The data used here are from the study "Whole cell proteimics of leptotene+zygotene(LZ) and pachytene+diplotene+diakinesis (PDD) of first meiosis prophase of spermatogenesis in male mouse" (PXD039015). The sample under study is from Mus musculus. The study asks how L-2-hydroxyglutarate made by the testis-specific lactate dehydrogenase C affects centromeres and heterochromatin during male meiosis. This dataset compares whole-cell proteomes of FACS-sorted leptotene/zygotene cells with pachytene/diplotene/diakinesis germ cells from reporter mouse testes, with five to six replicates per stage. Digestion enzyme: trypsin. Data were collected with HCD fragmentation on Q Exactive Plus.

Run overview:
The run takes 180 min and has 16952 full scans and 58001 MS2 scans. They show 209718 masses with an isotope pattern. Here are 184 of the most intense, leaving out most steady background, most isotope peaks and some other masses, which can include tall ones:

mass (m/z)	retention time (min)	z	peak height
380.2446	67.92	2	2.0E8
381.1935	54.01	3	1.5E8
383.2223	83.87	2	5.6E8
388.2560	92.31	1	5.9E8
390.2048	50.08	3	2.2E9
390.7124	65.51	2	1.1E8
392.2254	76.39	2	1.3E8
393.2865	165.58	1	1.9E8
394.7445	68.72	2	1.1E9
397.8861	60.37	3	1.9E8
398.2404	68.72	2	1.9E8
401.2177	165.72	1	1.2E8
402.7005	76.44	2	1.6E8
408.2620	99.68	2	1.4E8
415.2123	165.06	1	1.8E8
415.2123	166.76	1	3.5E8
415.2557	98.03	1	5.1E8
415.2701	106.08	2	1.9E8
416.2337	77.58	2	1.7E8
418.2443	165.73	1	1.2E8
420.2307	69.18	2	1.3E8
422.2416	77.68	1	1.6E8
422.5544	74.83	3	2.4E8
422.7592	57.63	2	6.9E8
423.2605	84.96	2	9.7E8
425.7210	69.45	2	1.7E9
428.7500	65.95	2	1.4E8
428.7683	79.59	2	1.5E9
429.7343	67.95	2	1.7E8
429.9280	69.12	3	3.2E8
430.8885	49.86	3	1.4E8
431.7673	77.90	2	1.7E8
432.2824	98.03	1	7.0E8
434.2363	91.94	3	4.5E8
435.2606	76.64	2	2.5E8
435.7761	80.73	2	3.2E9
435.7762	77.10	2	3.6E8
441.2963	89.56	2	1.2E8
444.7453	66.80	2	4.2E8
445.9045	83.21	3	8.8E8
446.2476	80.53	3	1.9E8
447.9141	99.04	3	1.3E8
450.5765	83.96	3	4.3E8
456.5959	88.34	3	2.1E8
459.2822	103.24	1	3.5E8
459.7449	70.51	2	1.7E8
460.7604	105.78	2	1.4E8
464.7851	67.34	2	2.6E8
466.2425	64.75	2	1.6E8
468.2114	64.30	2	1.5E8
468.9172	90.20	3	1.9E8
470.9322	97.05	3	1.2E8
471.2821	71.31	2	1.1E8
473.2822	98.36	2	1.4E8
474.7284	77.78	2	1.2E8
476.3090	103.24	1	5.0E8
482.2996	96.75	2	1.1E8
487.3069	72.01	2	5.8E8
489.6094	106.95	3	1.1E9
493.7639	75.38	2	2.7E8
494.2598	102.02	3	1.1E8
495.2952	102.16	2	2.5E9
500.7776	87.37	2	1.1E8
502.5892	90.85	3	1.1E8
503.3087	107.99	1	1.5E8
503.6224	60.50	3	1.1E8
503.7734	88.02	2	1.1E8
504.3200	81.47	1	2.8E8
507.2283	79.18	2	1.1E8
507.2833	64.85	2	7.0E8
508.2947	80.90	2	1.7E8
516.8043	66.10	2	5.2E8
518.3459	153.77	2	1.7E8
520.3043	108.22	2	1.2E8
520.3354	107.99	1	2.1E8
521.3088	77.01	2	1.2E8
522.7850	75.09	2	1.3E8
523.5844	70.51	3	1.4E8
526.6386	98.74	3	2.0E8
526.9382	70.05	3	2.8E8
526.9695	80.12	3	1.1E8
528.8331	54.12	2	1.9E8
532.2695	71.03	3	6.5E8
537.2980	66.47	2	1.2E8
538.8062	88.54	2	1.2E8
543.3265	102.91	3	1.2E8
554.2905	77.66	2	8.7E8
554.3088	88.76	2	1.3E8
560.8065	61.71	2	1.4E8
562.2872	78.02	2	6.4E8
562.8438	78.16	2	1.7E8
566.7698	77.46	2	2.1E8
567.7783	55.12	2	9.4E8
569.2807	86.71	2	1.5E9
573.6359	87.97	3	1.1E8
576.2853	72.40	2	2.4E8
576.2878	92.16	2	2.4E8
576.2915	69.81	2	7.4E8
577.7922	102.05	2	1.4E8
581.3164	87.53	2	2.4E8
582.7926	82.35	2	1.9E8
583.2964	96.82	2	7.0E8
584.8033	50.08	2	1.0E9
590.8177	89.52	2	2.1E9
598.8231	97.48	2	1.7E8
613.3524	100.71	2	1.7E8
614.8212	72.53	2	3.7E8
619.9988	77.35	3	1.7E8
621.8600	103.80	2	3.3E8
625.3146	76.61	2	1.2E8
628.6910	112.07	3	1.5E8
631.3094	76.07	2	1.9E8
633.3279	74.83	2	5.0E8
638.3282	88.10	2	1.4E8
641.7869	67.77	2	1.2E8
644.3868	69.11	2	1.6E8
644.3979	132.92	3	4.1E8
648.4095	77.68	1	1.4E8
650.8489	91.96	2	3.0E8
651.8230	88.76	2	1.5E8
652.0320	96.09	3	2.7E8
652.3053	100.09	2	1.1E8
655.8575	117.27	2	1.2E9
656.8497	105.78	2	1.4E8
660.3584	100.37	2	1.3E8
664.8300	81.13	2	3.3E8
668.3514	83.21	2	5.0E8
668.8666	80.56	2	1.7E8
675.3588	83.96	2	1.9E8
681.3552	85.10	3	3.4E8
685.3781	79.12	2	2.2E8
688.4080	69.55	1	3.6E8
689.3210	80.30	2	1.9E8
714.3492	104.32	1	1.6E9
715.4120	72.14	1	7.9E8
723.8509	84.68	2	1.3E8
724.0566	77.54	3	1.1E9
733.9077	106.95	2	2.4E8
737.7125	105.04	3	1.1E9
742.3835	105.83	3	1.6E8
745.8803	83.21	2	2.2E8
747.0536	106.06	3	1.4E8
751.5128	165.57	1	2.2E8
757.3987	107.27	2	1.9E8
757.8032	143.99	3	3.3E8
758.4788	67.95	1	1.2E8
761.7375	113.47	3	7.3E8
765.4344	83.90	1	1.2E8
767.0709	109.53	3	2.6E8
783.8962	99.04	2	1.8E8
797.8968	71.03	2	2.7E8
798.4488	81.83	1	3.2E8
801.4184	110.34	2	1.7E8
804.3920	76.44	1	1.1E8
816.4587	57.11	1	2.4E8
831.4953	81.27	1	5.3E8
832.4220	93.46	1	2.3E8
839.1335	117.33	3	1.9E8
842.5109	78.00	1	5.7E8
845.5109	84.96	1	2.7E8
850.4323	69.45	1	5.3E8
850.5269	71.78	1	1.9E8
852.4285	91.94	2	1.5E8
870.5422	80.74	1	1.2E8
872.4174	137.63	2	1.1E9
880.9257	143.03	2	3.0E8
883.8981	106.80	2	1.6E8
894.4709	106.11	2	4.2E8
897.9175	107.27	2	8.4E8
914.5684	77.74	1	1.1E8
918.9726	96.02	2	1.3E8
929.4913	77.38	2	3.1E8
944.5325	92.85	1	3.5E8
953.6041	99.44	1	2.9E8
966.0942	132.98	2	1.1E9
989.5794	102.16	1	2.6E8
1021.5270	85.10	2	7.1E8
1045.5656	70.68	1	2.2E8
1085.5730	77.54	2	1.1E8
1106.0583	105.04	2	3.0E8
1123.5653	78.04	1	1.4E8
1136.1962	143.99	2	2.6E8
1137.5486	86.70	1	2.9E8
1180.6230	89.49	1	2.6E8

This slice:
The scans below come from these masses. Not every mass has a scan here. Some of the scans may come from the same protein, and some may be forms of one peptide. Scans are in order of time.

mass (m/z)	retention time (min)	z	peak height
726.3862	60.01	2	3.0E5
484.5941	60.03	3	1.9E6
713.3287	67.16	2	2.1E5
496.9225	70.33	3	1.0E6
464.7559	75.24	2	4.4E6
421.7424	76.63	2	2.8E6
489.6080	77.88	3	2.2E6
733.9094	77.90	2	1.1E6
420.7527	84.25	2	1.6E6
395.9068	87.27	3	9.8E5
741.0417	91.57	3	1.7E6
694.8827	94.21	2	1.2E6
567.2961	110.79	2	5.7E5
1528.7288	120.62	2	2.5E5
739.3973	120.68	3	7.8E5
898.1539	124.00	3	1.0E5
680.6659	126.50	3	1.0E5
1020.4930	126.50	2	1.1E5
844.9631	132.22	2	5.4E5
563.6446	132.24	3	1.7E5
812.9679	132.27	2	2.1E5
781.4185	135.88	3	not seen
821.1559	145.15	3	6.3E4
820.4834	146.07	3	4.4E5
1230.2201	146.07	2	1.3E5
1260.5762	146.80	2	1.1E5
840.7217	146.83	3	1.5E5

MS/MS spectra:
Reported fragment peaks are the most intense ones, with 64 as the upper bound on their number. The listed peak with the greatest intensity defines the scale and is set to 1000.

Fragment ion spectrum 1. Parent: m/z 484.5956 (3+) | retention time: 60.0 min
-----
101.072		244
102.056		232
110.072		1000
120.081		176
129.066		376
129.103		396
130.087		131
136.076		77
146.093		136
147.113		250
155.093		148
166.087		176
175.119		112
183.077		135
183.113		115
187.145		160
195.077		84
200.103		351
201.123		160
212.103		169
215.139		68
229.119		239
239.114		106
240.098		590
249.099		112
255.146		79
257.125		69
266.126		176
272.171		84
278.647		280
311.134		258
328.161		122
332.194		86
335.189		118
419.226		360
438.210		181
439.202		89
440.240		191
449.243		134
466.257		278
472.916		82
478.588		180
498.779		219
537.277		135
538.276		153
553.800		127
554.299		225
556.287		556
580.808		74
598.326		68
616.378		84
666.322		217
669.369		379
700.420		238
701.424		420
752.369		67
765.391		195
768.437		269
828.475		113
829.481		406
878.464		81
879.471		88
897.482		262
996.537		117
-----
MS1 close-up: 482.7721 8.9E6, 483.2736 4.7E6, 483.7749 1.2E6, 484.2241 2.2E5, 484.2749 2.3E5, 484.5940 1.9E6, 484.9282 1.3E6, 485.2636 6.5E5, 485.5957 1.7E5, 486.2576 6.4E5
Peaks accounted for: 147.113 [y(1)], 332.194 [y(3)], 419.226 [y(4)], 556.287 [y(5)], 278.647 [y(5) 2+], 669.369 [y(6)], 335.189 [y(6) 2+], 768.437 [y(7)], 897.482 [y(8)], 449.243 [y(8) 2+], 498.779 [y(9) 2+], 598.326 [y(11) 2+], 257.125 [b(2)], 328.161 [b(3)], 129.103 [y(1)-H2O], 130.087 [y(1)-NH3], 538.276 [y(5)-H2O], 440.240 [y(8)-H2O 2+], 553.800 [y(10)-H2O 2+], 554.299 [y(10)-NH3 2+], 239.114 [b(2)-H2O], 240.098 [b(2)-NH3], 311.134 [b(3)-NH3], 438.210 [b(4)-H2O], 537.277 [b(5)-H2O], 666.322 [b(6)-H2O], 765.391 [b(7)-H2O], 101.072 [a(1)], 478.588 [prec-H2O 3+], 200.103 [internal QA], 201.123 [internal VE-CO], 229.119 [internal VE], 102.056 [immonium E], 110.072 [immonium H]
Matches:
1) QQAQVEVIHSGQK: 0.99
Protein: Intermembrane lipid transfer protein VPS13C (Vps13c, Q8BX70)

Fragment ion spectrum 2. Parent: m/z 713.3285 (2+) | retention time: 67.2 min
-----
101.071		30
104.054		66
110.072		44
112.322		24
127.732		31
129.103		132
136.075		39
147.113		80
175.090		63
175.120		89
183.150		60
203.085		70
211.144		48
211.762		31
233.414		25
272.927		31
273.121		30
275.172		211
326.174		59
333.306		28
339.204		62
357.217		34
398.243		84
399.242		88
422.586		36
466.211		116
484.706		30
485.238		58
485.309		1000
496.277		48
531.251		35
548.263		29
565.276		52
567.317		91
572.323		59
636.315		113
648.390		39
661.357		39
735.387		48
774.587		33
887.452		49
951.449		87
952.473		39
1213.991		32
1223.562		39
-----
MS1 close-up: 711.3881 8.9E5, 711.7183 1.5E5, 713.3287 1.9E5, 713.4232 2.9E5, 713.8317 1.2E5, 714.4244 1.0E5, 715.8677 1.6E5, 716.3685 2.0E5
Peaks accounted for: 175.120 [y(1)], 466.211 [y(4)], 565.276 [y(5)], 636.315 [y(6)], 735.387 [y(7)], 951.449 [y(9)], 1223.562 [y(12)], 203.085 [b(2)], 531.251 [y(10)-H2O 2+], 175.090 [a(2)], 273.121 [internal SGQ], 101.071 [immonium Q], 104.054 [immonium M]
Matches:
1) MASGQSEVAVGM(+15.99)SR: 0.99
Protein: Exopolyphosphatase PRUNE1 (Prune1, Q8BIW1)

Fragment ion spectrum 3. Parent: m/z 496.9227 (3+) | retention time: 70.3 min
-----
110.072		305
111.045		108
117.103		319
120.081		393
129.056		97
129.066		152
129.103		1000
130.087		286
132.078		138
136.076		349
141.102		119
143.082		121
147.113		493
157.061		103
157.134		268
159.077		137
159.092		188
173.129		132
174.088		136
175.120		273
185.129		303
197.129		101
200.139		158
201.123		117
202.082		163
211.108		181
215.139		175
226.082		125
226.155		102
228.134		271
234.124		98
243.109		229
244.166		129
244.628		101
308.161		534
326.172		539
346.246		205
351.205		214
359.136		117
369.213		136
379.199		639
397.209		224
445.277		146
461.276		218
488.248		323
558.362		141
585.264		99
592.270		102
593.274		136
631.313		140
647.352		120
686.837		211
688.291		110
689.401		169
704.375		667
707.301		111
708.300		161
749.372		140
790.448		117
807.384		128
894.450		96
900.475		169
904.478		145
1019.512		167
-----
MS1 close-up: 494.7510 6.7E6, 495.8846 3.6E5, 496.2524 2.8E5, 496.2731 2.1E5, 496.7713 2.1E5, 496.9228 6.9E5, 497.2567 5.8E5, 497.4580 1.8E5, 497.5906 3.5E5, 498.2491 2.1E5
Peaks accounted for: 147.113 [y(1)], 346.246 [y(3)], 461.276 [y(4)], 647.352 [y(5)], 704.375 [y(6)], 1019.512 [y(9)], 631.313 [y(11) 2+], 228.134 [b(2)], 585.264 [b(5)], 129.103 [y(1)-H2O], 130.087 [y(1)-NH3], 686.837 [y(12)-NH3 2+], 211.108 [b(2)-NH3], 200.139 [a(2)], 359.136 [internal GWD], 159.092 [immonium W]
Matches:
1) VQNQDSLGWDAKK: 0.99
Protein: Iron-sulfur clusters transporter ABCB7, mitochondrial (Abcb7, Q61102)

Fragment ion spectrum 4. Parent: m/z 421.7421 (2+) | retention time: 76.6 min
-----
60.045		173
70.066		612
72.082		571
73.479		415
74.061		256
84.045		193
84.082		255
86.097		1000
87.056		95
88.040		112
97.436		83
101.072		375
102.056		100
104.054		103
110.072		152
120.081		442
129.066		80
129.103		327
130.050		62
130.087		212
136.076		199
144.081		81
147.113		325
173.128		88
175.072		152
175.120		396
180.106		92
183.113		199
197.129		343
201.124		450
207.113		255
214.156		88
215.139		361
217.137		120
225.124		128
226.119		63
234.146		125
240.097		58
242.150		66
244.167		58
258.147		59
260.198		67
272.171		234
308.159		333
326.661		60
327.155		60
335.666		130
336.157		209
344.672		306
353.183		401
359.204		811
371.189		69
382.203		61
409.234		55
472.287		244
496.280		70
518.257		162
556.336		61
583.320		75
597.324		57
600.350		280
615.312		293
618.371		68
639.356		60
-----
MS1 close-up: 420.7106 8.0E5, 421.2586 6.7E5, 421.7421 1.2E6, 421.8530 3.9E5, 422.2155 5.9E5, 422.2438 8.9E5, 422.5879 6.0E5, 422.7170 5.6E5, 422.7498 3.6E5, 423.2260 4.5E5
Peaks accounted for: 175.120 [y(1)], 359.204 [y(3)], 472.287 [y(4)], 600.350 [y(5)], 371.189 [b(3)], 583.320 [y(5)-NH3], 225.124 [b(2)-H2O], 353.183 [b(3)-H2O], 102.056 [a(1)], 215.139 [a(2)], 60.045 [immonium S], 70.066 [immonium P], 84.045 [immonium E-H2O], 86.097 [immonium L/I], 101.072 [immonium Q]
Matches:
1) EIQIPSR: 0.85
Protein: Intermembrane lipid transfer protein VPS13C (Vps13c, Q8BX70)

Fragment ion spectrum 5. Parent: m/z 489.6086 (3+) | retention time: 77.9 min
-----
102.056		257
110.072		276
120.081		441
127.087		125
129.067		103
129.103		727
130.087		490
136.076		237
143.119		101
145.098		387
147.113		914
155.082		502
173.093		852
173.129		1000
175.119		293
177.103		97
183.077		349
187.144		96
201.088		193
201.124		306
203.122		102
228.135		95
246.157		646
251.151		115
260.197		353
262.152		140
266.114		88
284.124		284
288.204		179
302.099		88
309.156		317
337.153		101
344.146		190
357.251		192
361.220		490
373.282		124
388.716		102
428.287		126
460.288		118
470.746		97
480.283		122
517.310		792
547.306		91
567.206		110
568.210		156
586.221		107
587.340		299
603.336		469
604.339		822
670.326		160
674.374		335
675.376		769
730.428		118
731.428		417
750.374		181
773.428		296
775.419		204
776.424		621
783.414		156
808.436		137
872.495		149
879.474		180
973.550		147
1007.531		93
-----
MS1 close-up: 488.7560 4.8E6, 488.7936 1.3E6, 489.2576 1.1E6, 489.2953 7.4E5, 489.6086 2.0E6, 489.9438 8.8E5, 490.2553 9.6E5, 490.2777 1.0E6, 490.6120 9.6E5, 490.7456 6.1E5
Peaks accounted for: 175.119 [y(1)], 262.152 [y(2)], 361.220 [y(3)], 460.288 [y(4)], 517.310 [y(5)], 773.428 [y(9)], 872.495 [y(10)], 973.550 [y(11)], 201.124 [b(2)], 808.436 [b(9)], 879.474 [b(10)], 1007.531 [b(12)], 603.336 [b(14) 2+], 173.129 [a(2)], 228.135 [internal AGV], 110.072 [immonium H]
Matches:
1) SLVGHTVGGAAGVVSR: 0.99
Protein: Intermembrane lipid transfer protein VPS13C (Vps13c, Q8BX70)

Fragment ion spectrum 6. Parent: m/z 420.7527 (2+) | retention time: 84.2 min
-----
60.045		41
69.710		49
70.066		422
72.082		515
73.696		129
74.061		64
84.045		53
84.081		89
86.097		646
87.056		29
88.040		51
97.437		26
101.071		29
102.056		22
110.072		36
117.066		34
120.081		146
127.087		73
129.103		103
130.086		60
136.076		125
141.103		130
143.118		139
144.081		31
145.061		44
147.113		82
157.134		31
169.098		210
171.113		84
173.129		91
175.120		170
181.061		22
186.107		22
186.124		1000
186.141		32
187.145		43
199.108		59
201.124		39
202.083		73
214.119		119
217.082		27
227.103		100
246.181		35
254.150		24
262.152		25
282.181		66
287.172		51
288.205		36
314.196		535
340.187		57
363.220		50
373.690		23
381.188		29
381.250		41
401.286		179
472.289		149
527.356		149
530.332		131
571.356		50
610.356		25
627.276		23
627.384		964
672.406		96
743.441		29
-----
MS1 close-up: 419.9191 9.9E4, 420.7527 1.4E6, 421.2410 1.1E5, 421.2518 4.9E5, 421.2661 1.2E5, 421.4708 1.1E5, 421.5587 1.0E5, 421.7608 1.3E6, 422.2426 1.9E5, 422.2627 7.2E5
Peaks accounted for: 175.120 [y(1)], 288.205 [y(2)], 401.286 [y(3)], 530.332 [y(4)], 627.384 [y(5)], 314.196 [y(5) 2+], 214.119 [b(2)], 610.356 [y(5)-NH3], 87.056 [a(1)], 186.124 [a(2)], 199.108 [internal PE-CO], 227.103 [internal PE], 340.187 [internal PEI], 70.066 [immonium P], 72.082 [immonium V], 84.045 [immonium E-H2O], 86.097 [immonium L/I], 102.056 [immonium E]
Matches:
1) NVPEILR: 0.98
Protein: Intermembrane lipid transfer protein VPS13C (Vps13c, Q8BX70)

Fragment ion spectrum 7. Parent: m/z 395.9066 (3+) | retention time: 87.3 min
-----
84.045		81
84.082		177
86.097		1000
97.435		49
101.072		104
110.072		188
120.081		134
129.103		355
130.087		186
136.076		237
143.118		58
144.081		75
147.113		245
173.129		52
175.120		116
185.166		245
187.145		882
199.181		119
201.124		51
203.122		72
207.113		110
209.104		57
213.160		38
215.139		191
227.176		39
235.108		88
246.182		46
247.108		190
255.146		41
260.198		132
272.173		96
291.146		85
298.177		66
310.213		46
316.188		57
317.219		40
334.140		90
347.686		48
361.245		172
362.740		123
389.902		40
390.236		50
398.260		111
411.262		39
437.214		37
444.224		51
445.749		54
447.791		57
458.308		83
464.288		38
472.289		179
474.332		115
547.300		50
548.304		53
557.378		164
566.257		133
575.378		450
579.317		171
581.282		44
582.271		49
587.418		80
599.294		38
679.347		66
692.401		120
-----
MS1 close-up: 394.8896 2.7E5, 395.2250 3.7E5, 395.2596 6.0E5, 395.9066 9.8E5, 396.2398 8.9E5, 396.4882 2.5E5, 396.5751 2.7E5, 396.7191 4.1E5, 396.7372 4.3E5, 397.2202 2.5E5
Peaks accounted for: 147.113 [y(1)], 260.198 [y(2)], 361.245 [y(3)], 474.332 [y(4)], 587.418 [y(5)], 362.740 [y(6) 2+], 398.260 [y(7) 2+], 447.791 [y(8) 2+], 599.294 [b(5)], 129.103 [y(1)-H2O], 130.087 [y(1)-NH3], 444.224 [b(4)-H2O], 581.282 [b(5)-H2O], 582.271 [b(5)-NH3], 291.146 [b(5)-H2O 2+], 347.686 [b(6)-H2O 2+], 101.072 [a(1)], 389.902 [prec-H2O 3+], 84.045 [immonium Q-NH3], 84.082 [immonium K-NH3], 86.097 [immonium L/I], 110.072 [immonium H], 136.076 [immonium Y], 390.236 [prec-H2O 3+ isotope]
Matches:
1) QYVAHILTLK: 0.99
Protein: Intermembrane lipid transfer protein VPS13C (Vps13c, Q8BX70)

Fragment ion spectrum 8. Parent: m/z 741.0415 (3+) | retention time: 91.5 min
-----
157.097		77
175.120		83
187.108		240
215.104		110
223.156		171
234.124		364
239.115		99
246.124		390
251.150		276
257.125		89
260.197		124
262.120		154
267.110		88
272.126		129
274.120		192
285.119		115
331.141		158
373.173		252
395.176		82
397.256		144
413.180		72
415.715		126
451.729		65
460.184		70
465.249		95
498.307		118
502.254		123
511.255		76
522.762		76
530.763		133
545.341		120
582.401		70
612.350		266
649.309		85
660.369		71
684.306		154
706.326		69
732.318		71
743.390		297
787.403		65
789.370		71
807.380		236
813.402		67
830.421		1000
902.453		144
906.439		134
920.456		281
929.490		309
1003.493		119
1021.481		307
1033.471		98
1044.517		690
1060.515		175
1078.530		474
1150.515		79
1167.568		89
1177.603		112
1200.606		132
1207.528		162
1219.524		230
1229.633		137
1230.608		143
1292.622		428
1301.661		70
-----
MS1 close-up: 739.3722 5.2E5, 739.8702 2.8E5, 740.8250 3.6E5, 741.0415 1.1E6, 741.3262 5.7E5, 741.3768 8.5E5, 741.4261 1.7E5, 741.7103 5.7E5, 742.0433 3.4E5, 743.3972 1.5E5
Peaks accounted for: none
Matches: not identified

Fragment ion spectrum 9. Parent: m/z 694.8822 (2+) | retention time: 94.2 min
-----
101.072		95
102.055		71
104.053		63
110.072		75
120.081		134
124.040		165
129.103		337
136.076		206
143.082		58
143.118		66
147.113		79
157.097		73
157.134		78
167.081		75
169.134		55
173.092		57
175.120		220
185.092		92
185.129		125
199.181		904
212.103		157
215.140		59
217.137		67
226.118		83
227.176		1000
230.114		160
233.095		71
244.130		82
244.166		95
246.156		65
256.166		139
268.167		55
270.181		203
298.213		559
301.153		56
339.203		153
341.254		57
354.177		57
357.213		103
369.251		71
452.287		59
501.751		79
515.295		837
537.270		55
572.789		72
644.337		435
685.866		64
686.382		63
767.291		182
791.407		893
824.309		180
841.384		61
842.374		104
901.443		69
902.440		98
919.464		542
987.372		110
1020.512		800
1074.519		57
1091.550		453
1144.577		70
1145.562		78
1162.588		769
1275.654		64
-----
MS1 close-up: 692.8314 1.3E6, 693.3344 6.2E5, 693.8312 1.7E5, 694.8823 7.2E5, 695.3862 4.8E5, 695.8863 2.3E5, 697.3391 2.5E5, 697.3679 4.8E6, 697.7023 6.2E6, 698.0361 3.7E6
Peaks accounted for: 175.120 [y(1)], 246.156 [y(2)], 515.295 [y(5)], 644.337 [y(6)], 791.407 [y(7)], 919.464 [y(8)], 1020.512 [y(9)], 1091.550 [y(10)], 1162.588 [y(11)], 227.176 [b(2)], 298.213 [b(3)], 369.251 [b(4)], 902.440 [y(8)-NH3], 501.751 [y(9)-H2O 2+], 1074.519 [y(10)-NH3], 537.270 [y(10)-H2O 2+], 1144.577 [y(11)-H2O], 1145.562 [y(11)-NH3], 572.789 [y(11)-H2O 2+], 452.287 [b(5)-H2O], 199.181 [a(2)], 341.254 [a(4)], 143.082 [internal AA], 157.134 [internal LA-CO], 173.092 [internal AT], 185.129 [internal LA], 212.103 [internal TQ-H2O], 226.118 [internal AAT-H2O], 230.114 [internal TQ], 244.130 [internal AAT], 256.166 [internal LAA], 301.153 [internal ATQ], 357.213 [internal LAAT], 101.072 [immonium Q], 102.055 [immonium E], 120.081 [immonium F]
Matches:
1) ILAATQFEPTAAR: 0.99
Protein: Endoplasmic reticulum aminopeptidase 1 (Erap1, Q9EQH2)

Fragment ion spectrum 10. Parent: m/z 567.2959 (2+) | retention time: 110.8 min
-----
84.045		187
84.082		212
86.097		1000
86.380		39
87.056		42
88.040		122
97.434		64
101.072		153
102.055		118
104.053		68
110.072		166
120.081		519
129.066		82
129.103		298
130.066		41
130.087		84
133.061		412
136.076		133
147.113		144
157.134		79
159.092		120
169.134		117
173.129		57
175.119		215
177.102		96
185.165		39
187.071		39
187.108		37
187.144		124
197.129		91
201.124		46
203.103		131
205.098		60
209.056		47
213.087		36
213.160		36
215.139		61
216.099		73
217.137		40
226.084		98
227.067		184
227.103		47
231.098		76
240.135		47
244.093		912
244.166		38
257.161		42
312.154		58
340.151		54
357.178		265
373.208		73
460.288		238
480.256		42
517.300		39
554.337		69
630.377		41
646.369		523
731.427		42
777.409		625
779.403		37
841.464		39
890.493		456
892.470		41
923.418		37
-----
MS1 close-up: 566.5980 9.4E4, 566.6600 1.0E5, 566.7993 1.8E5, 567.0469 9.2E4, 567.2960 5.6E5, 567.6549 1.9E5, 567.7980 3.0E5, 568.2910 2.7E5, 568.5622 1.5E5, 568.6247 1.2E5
Peaks accounted for: 175.119 [y(1)], 460.288 [y(4)], 646.369 [y(5)], 777.409 [y(6)], 890.493 [y(7)], 244.093 [b(2)], 357.178 [b(3)], 257.161 [y(2)-NH3], 226.084 [b(2)-H2O], 227.067 [b(2)-NH3], 340.151 [b(3)-NH3], 88.040 [a(1)], 216.099 [a(2)], 187.108 [internal SV], 84.045 [immonium Q-NH3], 86.097 [immonium L/I], 101.072 [immonium Q], 104.053 [immonium M], 159.092 [immonium W]
Matches:
1) DQLMWSVVR: 0.99
Protein: Intermembrane lipid transfer protein VPS13C (Vps13c, Q8BX70)

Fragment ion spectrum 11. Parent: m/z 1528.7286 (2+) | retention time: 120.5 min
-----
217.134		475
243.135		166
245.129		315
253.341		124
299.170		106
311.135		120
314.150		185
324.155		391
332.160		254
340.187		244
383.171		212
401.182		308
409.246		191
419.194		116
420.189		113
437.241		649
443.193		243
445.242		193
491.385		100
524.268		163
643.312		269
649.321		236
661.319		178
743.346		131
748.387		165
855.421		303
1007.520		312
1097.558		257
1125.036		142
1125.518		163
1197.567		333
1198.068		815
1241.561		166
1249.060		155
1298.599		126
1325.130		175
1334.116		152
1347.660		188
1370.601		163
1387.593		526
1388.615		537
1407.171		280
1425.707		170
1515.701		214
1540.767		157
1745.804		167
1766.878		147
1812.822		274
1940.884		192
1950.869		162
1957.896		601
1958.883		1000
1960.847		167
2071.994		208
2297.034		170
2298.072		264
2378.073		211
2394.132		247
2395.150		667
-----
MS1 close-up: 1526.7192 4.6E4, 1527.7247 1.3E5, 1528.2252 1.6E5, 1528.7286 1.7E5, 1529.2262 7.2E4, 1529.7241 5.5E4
Peaks accounted for: 445.242 [y(4)], 1387.593 [y(14)], 1515.701 [y(15)], 1745.804 [y(17)], 1957.896 [y(19)], 2394.132 [y(23)], 1197.567 [y(23) 2+], 243.135 [b(2)], 340.187 [b(3)], 661.319 [b(6)], 855.421 [b(8)], 1097.558 [b(10)], 299.170 [y(3)-H2O], 1370.601 [y(14)-NH3], 1940.884 [y(19)-NH3], 643.312 [b(6)-H2O], 314.150 [internal PFS-H2O], 324.155 [internal PPE], 332.160 [internal PFS], 419.194 [internal PFSS], 437.241 [internal PPEL], 443.193 [internal PDVM], 649.321 [internal PPELPD], 1198.068 [y(23) 2+ isotope], 1958.883 [y(19) isotope], 2395.150 [y(23) isotope]
Matches:
1) IEPFSSPPELPDVMKPQDSGGSANEQAVQ at M+2: 0.90
Protein: Elongin-B (Elob, P62869)

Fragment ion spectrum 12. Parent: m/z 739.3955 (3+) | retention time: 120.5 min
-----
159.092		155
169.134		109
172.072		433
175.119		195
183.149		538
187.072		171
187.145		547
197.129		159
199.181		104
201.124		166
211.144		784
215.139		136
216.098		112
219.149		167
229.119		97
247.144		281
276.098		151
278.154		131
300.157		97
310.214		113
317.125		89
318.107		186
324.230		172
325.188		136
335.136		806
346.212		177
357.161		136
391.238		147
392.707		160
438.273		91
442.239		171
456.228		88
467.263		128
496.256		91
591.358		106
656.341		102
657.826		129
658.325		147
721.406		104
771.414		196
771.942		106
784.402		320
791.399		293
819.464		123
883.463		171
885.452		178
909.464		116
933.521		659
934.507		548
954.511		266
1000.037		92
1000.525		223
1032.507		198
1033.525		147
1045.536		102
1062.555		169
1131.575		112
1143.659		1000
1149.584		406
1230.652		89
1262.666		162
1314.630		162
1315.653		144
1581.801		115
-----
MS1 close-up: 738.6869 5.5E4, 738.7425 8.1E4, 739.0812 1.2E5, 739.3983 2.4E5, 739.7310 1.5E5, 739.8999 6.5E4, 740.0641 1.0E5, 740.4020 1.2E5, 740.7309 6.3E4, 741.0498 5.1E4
Peaks accounted for: 278.154 [y(2)], 391.238 [y(3)], 591.358 [y(5)], 819.464 [y(7)], 934.507 [y(8)], 1062.555 [y(9)], 1149.584 [y(10)], 1262.666 [y(11)], 187.072 [b(2)], 300.157 [b(3)], 656.341 [b(6)], 784.402 [b(7)], 392.707 [b(7) 2+], 883.463 [b(8)], 442.239 [b(8) 2+], 954.511 [b(9)], 1045.536 [y(9)-NH3], 1131.575 [y(10)-H2O], 357.161 [internal PMQ], 456.228 [internal PMQV]
Matches:
1) GELKPMQVALSQDDLTVLMK: 0.99
Protein: Intermembrane lipid transfer protein VPS13C (Vps13c, Q8BX70)

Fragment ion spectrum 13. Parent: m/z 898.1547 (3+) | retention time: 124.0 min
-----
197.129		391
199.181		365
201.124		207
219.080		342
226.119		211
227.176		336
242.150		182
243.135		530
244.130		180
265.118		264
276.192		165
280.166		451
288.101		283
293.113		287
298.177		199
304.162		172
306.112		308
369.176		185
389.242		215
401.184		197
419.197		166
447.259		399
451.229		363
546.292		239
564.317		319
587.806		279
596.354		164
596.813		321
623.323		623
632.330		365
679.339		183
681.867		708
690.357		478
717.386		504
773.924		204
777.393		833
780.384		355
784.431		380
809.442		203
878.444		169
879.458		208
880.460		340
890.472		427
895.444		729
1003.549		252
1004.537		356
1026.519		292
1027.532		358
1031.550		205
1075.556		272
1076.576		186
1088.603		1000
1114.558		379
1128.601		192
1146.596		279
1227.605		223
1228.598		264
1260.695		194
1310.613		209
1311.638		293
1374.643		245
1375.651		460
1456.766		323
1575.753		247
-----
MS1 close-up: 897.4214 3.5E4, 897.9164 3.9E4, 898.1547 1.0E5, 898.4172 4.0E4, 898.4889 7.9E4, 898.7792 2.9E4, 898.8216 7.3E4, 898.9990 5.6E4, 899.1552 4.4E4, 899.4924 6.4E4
Peaks accounted for: 389.242 [y(3)], 1004.537 [y(9)], 1075.556 [y(10)], 1146.596 [y(11)], 895.444 [b(8)], 546.292 [b(10) 2+], 596.813 [b(11) 2+], 632.330 [b(12) 2+], 681.867 [b(13) 2+], 717.386 [b(14) 2+], 773.924 [b(15) 2+], 809.442 [b(16) 2+], 243.135 [y(2)-H2O], 1128.601 [y(11)-H2O], 587.806 [b(11)-H2O 2+], 623.323 [b(12)-H2O 2+], 226.119 [internal AAT-H2O], 242.150 [internal GIA], 244.130 [internal AAT], 280.166 [internal PVT-H2O], 298.177 [internal PVT]
Matches:
1) M(+15.99)QLHGIAQPVTAVALAATSLQADKEI: 0.90
Protein: GA-binding protein alpha chain (Gabpa, Q00422)
Likely co-fragmented peptide: AM(+15.99)SIM(+15.99)NSFVTDIFER/2 at m/z 896.91, with 219.080 [b(2)], 304.162 [y(2)], 306.112 [b(3)], 419.197 [b(4)], 451.229 [y(3)], 564.317 [y(4)], 679.339 [y(5)], 879.458 [y(7)], 1227.605 [y(10)], 1374.643 [y(11)]

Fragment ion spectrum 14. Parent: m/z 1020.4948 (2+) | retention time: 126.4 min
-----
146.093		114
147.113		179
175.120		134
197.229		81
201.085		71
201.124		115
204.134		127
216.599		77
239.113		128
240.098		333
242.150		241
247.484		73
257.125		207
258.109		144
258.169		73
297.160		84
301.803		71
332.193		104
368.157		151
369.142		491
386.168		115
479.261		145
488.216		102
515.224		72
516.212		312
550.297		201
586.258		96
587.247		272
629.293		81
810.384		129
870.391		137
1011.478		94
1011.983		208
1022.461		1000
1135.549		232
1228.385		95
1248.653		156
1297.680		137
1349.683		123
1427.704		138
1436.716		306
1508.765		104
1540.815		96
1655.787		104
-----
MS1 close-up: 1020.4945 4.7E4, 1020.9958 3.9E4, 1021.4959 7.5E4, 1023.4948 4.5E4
Peaks accounted for: 147.113 [y(1)], 204.134 [y(2)], 332.193 [y(3)], 479.261 [y(4)], 550.297 [y(5)], 810.384 [y(7)], 1022.461 [y(9)], 1135.549 [y(10)], 1248.653 [y(11)], 1349.683 [y(12)], 1436.716 [y(13)], 257.125 [b(2)], 386.168 [b(3)], 239.113 [b(2)-H2O], 240.098 [b(2)-NH3], 368.157 [b(3)-H2O], 369.142 [b(3)-NH3], 515.224 [b(4)-H2O], 516.212 [b(4)-NH3], 586.258 [b(5)-H2O], 587.247 [b(5)-NH3], 1011.478 [prec-H2O 2+], 1011.983 [prec-NH3 2+], 258.109 [internal QE]
Matches:
1) QQEFASTLLPDMEAFQGK: 0.99
Protein: DnaJ homolog subfamily C member 16 (Dnajc16, Q80TN4)

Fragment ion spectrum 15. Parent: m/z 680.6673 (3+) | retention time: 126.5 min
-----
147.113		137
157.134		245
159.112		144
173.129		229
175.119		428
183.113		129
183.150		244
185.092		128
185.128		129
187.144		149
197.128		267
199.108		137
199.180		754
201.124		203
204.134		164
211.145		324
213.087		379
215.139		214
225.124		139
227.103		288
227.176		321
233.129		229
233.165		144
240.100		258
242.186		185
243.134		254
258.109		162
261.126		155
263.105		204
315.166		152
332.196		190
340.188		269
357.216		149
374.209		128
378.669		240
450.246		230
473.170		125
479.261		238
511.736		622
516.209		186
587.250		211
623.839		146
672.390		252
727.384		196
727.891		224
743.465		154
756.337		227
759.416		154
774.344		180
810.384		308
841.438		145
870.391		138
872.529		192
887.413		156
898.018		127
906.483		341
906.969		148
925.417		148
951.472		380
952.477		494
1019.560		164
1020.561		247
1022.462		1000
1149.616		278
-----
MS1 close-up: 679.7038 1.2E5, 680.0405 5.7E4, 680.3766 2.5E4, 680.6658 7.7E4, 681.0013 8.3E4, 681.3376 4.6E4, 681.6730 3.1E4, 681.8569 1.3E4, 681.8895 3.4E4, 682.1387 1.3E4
Same neutral mass as scan 14, at another charge and at about the same time. Recurring here: scan 14's y(1), y(2), y(3), y(4), y(7) and y(9).
Peaks accounted for: 147.113 [y(1)], 204.134 [y(2)], 332.196 [y(3)], 479.261 [y(4)], 810.384 [y(7)], 925.417 [y(8)], 1022.462 [y(9)], 511.736 [y(9) 2+], 315.166 [y(3)-NH3], 240.100 [b(2)-NH3], 516.209 [b(4)-NH3], 587.250 [b(5)-NH3], 774.344 [b(7)-H2O], 473.170 [internal PDME]
Matches:
1) QQEFASTLLPDMEAFQGK: 0.90
Protein: DnaJ homolog subfamily C member 16 (Dnajc16, Q80TN4)

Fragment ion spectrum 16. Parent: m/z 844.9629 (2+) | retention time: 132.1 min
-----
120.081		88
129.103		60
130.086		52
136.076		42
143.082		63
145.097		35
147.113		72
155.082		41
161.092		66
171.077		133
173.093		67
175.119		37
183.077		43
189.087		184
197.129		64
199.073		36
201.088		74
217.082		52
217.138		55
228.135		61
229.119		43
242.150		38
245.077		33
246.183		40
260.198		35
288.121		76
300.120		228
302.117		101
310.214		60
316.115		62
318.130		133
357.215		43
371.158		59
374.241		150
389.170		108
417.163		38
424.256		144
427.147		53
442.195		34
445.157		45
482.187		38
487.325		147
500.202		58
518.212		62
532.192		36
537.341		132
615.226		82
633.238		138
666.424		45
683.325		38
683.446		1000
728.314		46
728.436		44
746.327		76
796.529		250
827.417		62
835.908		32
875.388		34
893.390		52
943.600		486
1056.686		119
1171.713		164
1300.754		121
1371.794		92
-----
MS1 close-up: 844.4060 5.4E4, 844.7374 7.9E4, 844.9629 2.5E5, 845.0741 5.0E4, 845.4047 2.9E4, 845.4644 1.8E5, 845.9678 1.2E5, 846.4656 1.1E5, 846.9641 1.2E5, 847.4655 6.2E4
Peaks accounted for: 147.113 [y(1)], 260.198 [y(2)], 374.241 [y(3)], 487.325 [y(4)], 683.446 [y(6)], 796.529 [y(7)], 943.600 [y(8)], 1056.686 [y(9)], 1171.713 [y(10)], 1300.754 [y(11)], 1371.794 [y(12)], 189.087 [b(2)], 318.130 [b(3)], 389.170 [b(4)], 518.212 [b(5)], 633.238 [b(6)], 746.327 [b(7)], 893.390 [b(8)], 129.103 [y(1)-H2O], 130.086 [y(1)-NH3], 357.215 [y(3)-NH3], 666.424 [y(6)-NH3], 171.077 [b(2)-H2O], 300.120 [b(3)-H2O], 371.158 [b(4)-H2O], 500.202 [b(5)-H2O], 615.226 [b(6)-H2O], 728.314 [b(7)-H2O], 875.388 [b(8)-H2O], 161.092 [a(2)], 173.093 [internal EA-CO], 183.077 [internal EA-H2O], 197.129 [internal PV], 199.073 [internal SE-H2O], 201.088 [internal EA], 217.082 [internal SE], 228.135 [internal LN], 229.119 [internal DI], 245.077 [internal ED], 288.121 [internal SEA], 310.214 [internal IPV], 316.115 [internal AED], 417.163 [internal SEAE], 424.256 [internal PVLN], 445.157 [internal EAED], 537.341 [internal PVLNI], 120.081 [immonium F]
Matches:
1) TSEAEDIFIPVLNIK: 0.99
Protein: Exopolyphosphatase PRUNE1 (Prune1, Q8BIW1)

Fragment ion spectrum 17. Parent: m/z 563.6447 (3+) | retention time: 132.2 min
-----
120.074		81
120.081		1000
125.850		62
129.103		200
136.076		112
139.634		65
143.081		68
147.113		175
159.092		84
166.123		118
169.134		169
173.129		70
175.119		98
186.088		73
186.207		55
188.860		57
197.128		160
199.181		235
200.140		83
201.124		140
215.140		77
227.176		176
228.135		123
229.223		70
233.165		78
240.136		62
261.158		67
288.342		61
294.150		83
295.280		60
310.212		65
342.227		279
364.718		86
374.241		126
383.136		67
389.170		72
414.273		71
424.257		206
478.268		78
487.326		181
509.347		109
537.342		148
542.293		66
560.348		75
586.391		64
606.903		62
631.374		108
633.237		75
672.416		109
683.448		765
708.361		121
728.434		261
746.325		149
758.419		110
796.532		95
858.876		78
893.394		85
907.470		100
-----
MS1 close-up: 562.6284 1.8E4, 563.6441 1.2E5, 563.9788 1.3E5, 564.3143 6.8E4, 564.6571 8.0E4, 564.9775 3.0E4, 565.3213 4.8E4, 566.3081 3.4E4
Same neutral mass as scan 16, at another charge and at about the same time. Recurring here: scan 16's b(6), b(7), b(8), y(1), y(3), y(4), y(6) and y(7).
Peaks accounted for: 147.113 [y(1)], 374.241 [y(3)], 487.326 [y(4)], 586.391 [y(5)], 683.448 [y(6)], 342.227 [y(6) 2+], 796.532 [y(7)], 389.170 [b(4)], 633.237 [b(6)], 746.325 [b(7)], 893.394 [b(8)], 129.103 [y(1)-H2O], 310.212 [internal IPV], 424.257 [internal PVLN], 537.342 [internal PVLNI], 120.081 [immonium F]
Matches:
1) TSEAEDIFIPVLNIK: 0.99
Protein: Exopolyphosphatase PRUNE1 (Prune1, Q8BIW1)

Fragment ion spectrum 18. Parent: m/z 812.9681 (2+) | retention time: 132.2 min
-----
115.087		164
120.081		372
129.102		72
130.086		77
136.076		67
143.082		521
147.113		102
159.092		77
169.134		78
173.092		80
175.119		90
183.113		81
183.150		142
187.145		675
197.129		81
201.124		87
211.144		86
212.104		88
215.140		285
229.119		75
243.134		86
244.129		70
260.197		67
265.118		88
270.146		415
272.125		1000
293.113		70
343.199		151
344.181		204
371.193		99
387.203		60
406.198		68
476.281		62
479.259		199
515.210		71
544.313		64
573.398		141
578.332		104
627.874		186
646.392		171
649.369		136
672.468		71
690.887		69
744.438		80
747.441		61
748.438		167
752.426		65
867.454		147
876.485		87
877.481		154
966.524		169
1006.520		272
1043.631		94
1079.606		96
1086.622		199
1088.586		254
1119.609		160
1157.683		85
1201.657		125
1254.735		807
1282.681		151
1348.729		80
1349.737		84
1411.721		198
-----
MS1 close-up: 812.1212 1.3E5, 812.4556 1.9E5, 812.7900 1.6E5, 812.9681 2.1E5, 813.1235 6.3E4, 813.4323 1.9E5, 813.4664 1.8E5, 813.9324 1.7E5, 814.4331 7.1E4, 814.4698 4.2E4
Peaks accounted for: 147.113 [y(1)], 260.197 [y(2)], 573.398 [y(5)], 672.468 [y(6)], 1043.631 [y(9)], 1157.683 [y(10)], 1254.735 [y(11)], 627.874 [y(11) 2+], 143.082 [b(2)], 272.125 [b(3)], 371.193 [b(4)], 129.102 [y(1)-H2O], 130.086 [y(1)-NH3], 115.087 [a(2)], 244.129 [a(3)], 343.199 [a(4)]
Matches:
1) AAEVPNEELVSLLLK: 0.99
Protein: Intermembrane lipid transfer protein VPS13C (Vps13c, Q8BX70)
Likely co-fragmented peptide: VRELFVQSEIFPLETPAFAIK/3 at m/z 812.12, with 646.392 [y(6)], 744.438 [b(6)], 747.441 [y(7)], 876.485 [y(8)], 1086.622 [y(10)], 1201.657 [b(10)], 1348.729 [b(11)]

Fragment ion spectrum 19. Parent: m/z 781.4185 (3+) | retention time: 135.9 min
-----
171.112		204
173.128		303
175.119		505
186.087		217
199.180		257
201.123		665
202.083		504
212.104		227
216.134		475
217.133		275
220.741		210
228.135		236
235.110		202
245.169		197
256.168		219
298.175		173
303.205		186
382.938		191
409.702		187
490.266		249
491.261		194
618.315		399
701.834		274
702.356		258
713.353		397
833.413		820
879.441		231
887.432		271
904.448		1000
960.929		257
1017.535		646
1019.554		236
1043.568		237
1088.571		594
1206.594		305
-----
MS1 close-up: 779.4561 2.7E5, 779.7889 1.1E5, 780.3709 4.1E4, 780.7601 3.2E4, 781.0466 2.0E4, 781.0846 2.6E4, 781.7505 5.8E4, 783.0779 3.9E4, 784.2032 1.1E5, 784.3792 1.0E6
Peaks accounted for: 175.119 [y(1)], 490.266 [y(4)], 618.315 [y(5)], 833.413 [y(7)], 904.448 [y(8)], 1017.535 [y(9)], 1088.571 [y(10)], 1019.554 [b(9)], 887.432 [y(8)-NH3], 298.175 [b(3)-NH3], 173.128 [internal LS-CO], 186.087 [internal AN], 201.123 [internal LS], 216.134 [internal SK], 235.110 [internal SF], 256.168 [internal ALA]
Matches:
1) VSKPFEAFLSFALANTQDTVR at M+1: 0.90
Protein: DnaJ homolog subfamily C member 16 (Dnajc16, Q80TN4)

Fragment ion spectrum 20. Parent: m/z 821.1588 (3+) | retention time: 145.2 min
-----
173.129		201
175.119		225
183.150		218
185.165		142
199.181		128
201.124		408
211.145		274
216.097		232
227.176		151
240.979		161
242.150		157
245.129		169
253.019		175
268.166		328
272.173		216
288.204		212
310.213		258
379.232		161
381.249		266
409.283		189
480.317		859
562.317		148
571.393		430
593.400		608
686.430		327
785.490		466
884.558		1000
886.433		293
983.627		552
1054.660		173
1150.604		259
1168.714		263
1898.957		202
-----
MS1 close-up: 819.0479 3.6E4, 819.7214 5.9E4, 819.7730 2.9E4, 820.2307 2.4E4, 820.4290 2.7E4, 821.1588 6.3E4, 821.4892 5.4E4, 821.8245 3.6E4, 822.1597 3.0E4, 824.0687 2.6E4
Peaks accounted for: 175.119 [y(1)], 288.204 [y(2)], 571.393 [y(5)], 785.490 [y(7)], 884.558 [y(8)], 983.627 [y(9)], 1054.660 [y(10)], 1168.714 [y(11)], 268.166 [b(3)], 381.249 [b(4)], 480.317 [b(5)], 593.400 [b(6)], 173.129 [internal SL-CO], 183.150 [internal IP-CO], 199.181 [internal LI-CO], 201.124 [internal SL], 211.145 [internal IP], 216.097 [internal QS], 227.176 [internal LI], 310.213 [internal PVI], 409.283 [internal PVIV]
Matches:
1) APVIVIPQSSLSTNAVVVDLGLIR: 0.99
Protein: Intermembrane lipid transfer protein VPS13C (Vps13c, Q8BX70)

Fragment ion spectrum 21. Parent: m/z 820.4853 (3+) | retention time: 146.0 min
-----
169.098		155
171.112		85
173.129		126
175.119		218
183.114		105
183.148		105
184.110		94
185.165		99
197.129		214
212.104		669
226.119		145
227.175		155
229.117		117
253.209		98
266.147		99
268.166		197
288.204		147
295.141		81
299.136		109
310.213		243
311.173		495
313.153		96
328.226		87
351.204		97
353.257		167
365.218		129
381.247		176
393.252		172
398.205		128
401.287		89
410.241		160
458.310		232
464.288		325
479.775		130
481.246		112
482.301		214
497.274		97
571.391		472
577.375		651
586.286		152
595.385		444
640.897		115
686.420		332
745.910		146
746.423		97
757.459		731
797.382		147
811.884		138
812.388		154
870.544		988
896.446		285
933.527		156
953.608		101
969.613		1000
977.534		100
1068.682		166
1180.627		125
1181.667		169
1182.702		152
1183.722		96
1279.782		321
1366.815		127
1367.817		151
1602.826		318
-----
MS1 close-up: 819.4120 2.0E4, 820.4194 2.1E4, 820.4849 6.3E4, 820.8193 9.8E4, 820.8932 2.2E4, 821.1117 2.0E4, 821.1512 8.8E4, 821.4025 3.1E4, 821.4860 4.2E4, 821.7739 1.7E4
Peaks accounted for: 175.119 [y(1)], 288.204 [y(2)], 401.287 [y(3)], 458.310 [y(4)], 571.391 [y(5)], 686.420 [y(6)], 757.459 [y(7)], 870.544 [y(8)], 969.613 [y(9)], 1068.682 [y(10)], 1279.782 [y(12)], 1366.815 [y(13)], 169.098 [b(2)], 268.166 [b(3)], 381.247 [b(4)], 482.301 [b(5)], 595.385 [b(6)], 464.288 [b(5)-H2O], 577.375 [b(6)-H2O], 977.534 [b(10)-NH3], 353.257 [a(4)], 171.112 [internal LG], 184.110 [internal PN-CO], 197.129 [internal PV], 212.104 [internal PN], 226.119 [internal PQ], 227.175 [internal LI], 229.117 [internal DL], 295.141 [internal PQS-H2O], 299.136 [internal SPN], 310.213 [internal PVI], 311.173 [internal PNV], 313.153 [internal PQS], 328.226 [internal ITI], 398.205 [internal VSPN], 410.241 [internal PNVV], 586.286 [internal PQSSVS], 1367.817 [y(13) isotope]
Matches:
1) APVITIPQSSVSPNVVIADLGLIR: 0.99
Protein: Intermembrane lipid transfer protein VPS13C (Vps13c, Q8BX70)

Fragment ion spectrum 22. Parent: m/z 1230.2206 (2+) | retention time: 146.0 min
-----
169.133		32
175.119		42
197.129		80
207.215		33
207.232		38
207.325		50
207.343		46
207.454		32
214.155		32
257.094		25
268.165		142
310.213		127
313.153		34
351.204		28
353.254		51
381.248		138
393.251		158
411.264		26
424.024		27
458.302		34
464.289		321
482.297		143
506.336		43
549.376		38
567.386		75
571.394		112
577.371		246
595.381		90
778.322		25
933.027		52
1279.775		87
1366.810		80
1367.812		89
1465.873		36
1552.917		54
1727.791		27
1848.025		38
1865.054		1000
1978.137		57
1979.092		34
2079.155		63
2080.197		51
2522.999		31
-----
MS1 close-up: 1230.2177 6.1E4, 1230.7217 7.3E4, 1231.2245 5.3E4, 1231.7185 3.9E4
Same neutral mass as scan 21, in a different charge state and at about the same time. Recurring here: that scan's b(3), b(4), b(5), b(6), y(1), y(5), y(12) and y(13).
Peaks accounted for: 175.119 [y(1)], 571.394 [y(5)], 1279.775 [y(12)], 1366.810 [y(13)], 1465.873 [y(14)], 1552.917 [y(15)], 1865.054 [y(18)], 933.027 [y(18) 2+], 1978.137 [y(19)], 268.165 [b(3)], 381.248 [b(4)], 482.297 [b(5)], 595.381 [b(6)], 1848.025 [y(18)-NH3], 464.289 [b(5)-H2O], 577.371 [b(6)-H2O], 353.254 [a(4)], 567.386 [a(6)], 169.133 [internal PV-CO], 197.129 [internal PV], 310.213 [internal PVI], 313.153 [internal PQS], 1367.812 [y(13) isotope]
Matches:
1) APVITIPQSSVSPNVVIADLGLIR: 0.90
Protein: Intermembrane lipid transfer protein VPS13C (Vps13c, Q8BX70)

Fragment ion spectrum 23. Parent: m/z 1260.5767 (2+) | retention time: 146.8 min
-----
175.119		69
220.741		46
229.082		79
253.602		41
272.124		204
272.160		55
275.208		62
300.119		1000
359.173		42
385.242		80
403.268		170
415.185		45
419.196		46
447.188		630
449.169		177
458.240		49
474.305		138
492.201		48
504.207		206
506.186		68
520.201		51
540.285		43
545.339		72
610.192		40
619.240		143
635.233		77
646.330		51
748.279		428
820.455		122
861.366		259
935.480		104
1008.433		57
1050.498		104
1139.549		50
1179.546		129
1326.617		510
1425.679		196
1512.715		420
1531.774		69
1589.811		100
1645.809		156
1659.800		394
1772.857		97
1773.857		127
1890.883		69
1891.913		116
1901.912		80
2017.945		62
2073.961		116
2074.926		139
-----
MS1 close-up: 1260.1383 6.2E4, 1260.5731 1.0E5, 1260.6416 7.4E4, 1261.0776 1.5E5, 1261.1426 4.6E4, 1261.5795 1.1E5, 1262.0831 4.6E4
Peaks accounted for: 275.208 [y(2)], 403.268 [y(4)], 474.305 [y(5)], 545.339 [y(6)], 820.455 [y(9)], 935.480 [y(10)], 1050.498 [y(11)], 1179.546 [y(12)], 1326.617 [y(13)], 1425.679 [y(14)], 1512.715 [y(15)], 1659.800 [y(16)], 1772.857 [y(17)], 1901.912 [y(18)], 2073.961 [y(20)], 229.082 [b(2)], 300.119 [b(3)], 447.188 [b(4)], 504.207 [b(5)], 619.240 [b(6)], 748.279 [b(7)], 861.366 [b(8)], 1008.433 [b(9)], 272.124 [a(3)], 419.196 [a(4)], 415.185 [internal GDEL], 449.169 [internal FGDE], 1773.857 [y(17) isotope]
Matches:
1) (+42.01)-ADAFGDELFSVFEDDSTSAAGAKK: 0.99
Protein: Exosome RNA helicase MTR4 (Mtrex, Q9CZU3)

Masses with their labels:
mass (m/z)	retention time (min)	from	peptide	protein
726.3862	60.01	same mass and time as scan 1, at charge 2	QQAQVEVIHSGQK	Vps13c
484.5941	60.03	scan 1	QQAQVEVIHSGQK	Vps13c
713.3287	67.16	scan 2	MASGQSEVAVGM(+15.99)SR	Prune1
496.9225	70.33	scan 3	VQNQDSLGWDAKK	Abcb7
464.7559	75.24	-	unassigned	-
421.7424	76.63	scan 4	EIQIPSR	Vps13c
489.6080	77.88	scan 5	SLVGHTVGGAAGVVSR	Vps13c
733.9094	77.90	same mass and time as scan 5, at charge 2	SLVGHTVGGAAGVVSR	Vps13c
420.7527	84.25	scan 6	NVPEILR	Vps13c
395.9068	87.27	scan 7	QYVAHILTLK	Vps13c
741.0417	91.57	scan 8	unassigned	-
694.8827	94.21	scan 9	ILAATQFEPTAAR	Erap1
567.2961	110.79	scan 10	DQLMWSVVR	Vps13c
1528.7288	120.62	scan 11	IEPFSSPPELPDVMKPQDSGGSANEQAVQ at M+2	Elob
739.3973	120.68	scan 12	GELKPMQVALSQDDLTVLMK	Vps13c
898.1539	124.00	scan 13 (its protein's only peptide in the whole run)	M(+15.99)QLHGIAQPVTAVALAATSLQADKEI	Gabpa (rests on one peptide)
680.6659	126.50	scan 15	QQEFASTLLPDMEAFQGK	Dnajc16
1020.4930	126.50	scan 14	QQEFASTLLPDMEAFQGK	Dnajc16
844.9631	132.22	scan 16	TSEAEDIFIPVLNIK	Prune1
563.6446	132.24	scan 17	TSEAEDIFIPVLNIK	Prune1
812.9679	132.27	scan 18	AAEVPNEELVSLLLK	Vps13c
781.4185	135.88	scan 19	VSKPFEAFLSFALANTQDTVR at M+1	Dnajc16
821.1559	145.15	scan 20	APVIVIPQSSLSTNAVVVDLGLIR	Vps13c
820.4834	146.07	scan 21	APVITIPQSSVSPNVVIADLGLIR	Vps13c
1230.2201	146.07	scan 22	APVITIPQSSVSPNVVIADLGLIR	Vps13c
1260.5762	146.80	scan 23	(+42.01)-ADAFGDELFSVFEDDSTSAAGAKK	Mtrex
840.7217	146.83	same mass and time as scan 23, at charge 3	(+42.01)-ADAFGDELFSVFEDDSTSAAGAKK	Mtrex

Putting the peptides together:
- Scans 1, 4, 5, 6, 7, 10, 12, 18, 20, 21 and 22: 10 peptides of Intermembrane lipid transfer protein VPS13C (Vps13c, Q8BX70). These scans cover residues 446-458, 525-534, 547-553, 899-913, 1245-1268, 1759-1782, 1858-1877, 2073-2079, 3390-3398 and 3460-3475 of its 3748 residues.
- Scans 2, 16 and 17: 2 peptides of Exopolyphosphatase PRUNE1 (Prune1, Q8BIW1). These scans cover residues 45-59 and 368-381 of its 454 residues.
- Scans 14, 15 and 19: 2 peptides of DnaJ homolog subfamily C member 16 (Dnajc16, Q80TN4). These scans cover residues 396-416 and 425-442 of its 772 residues.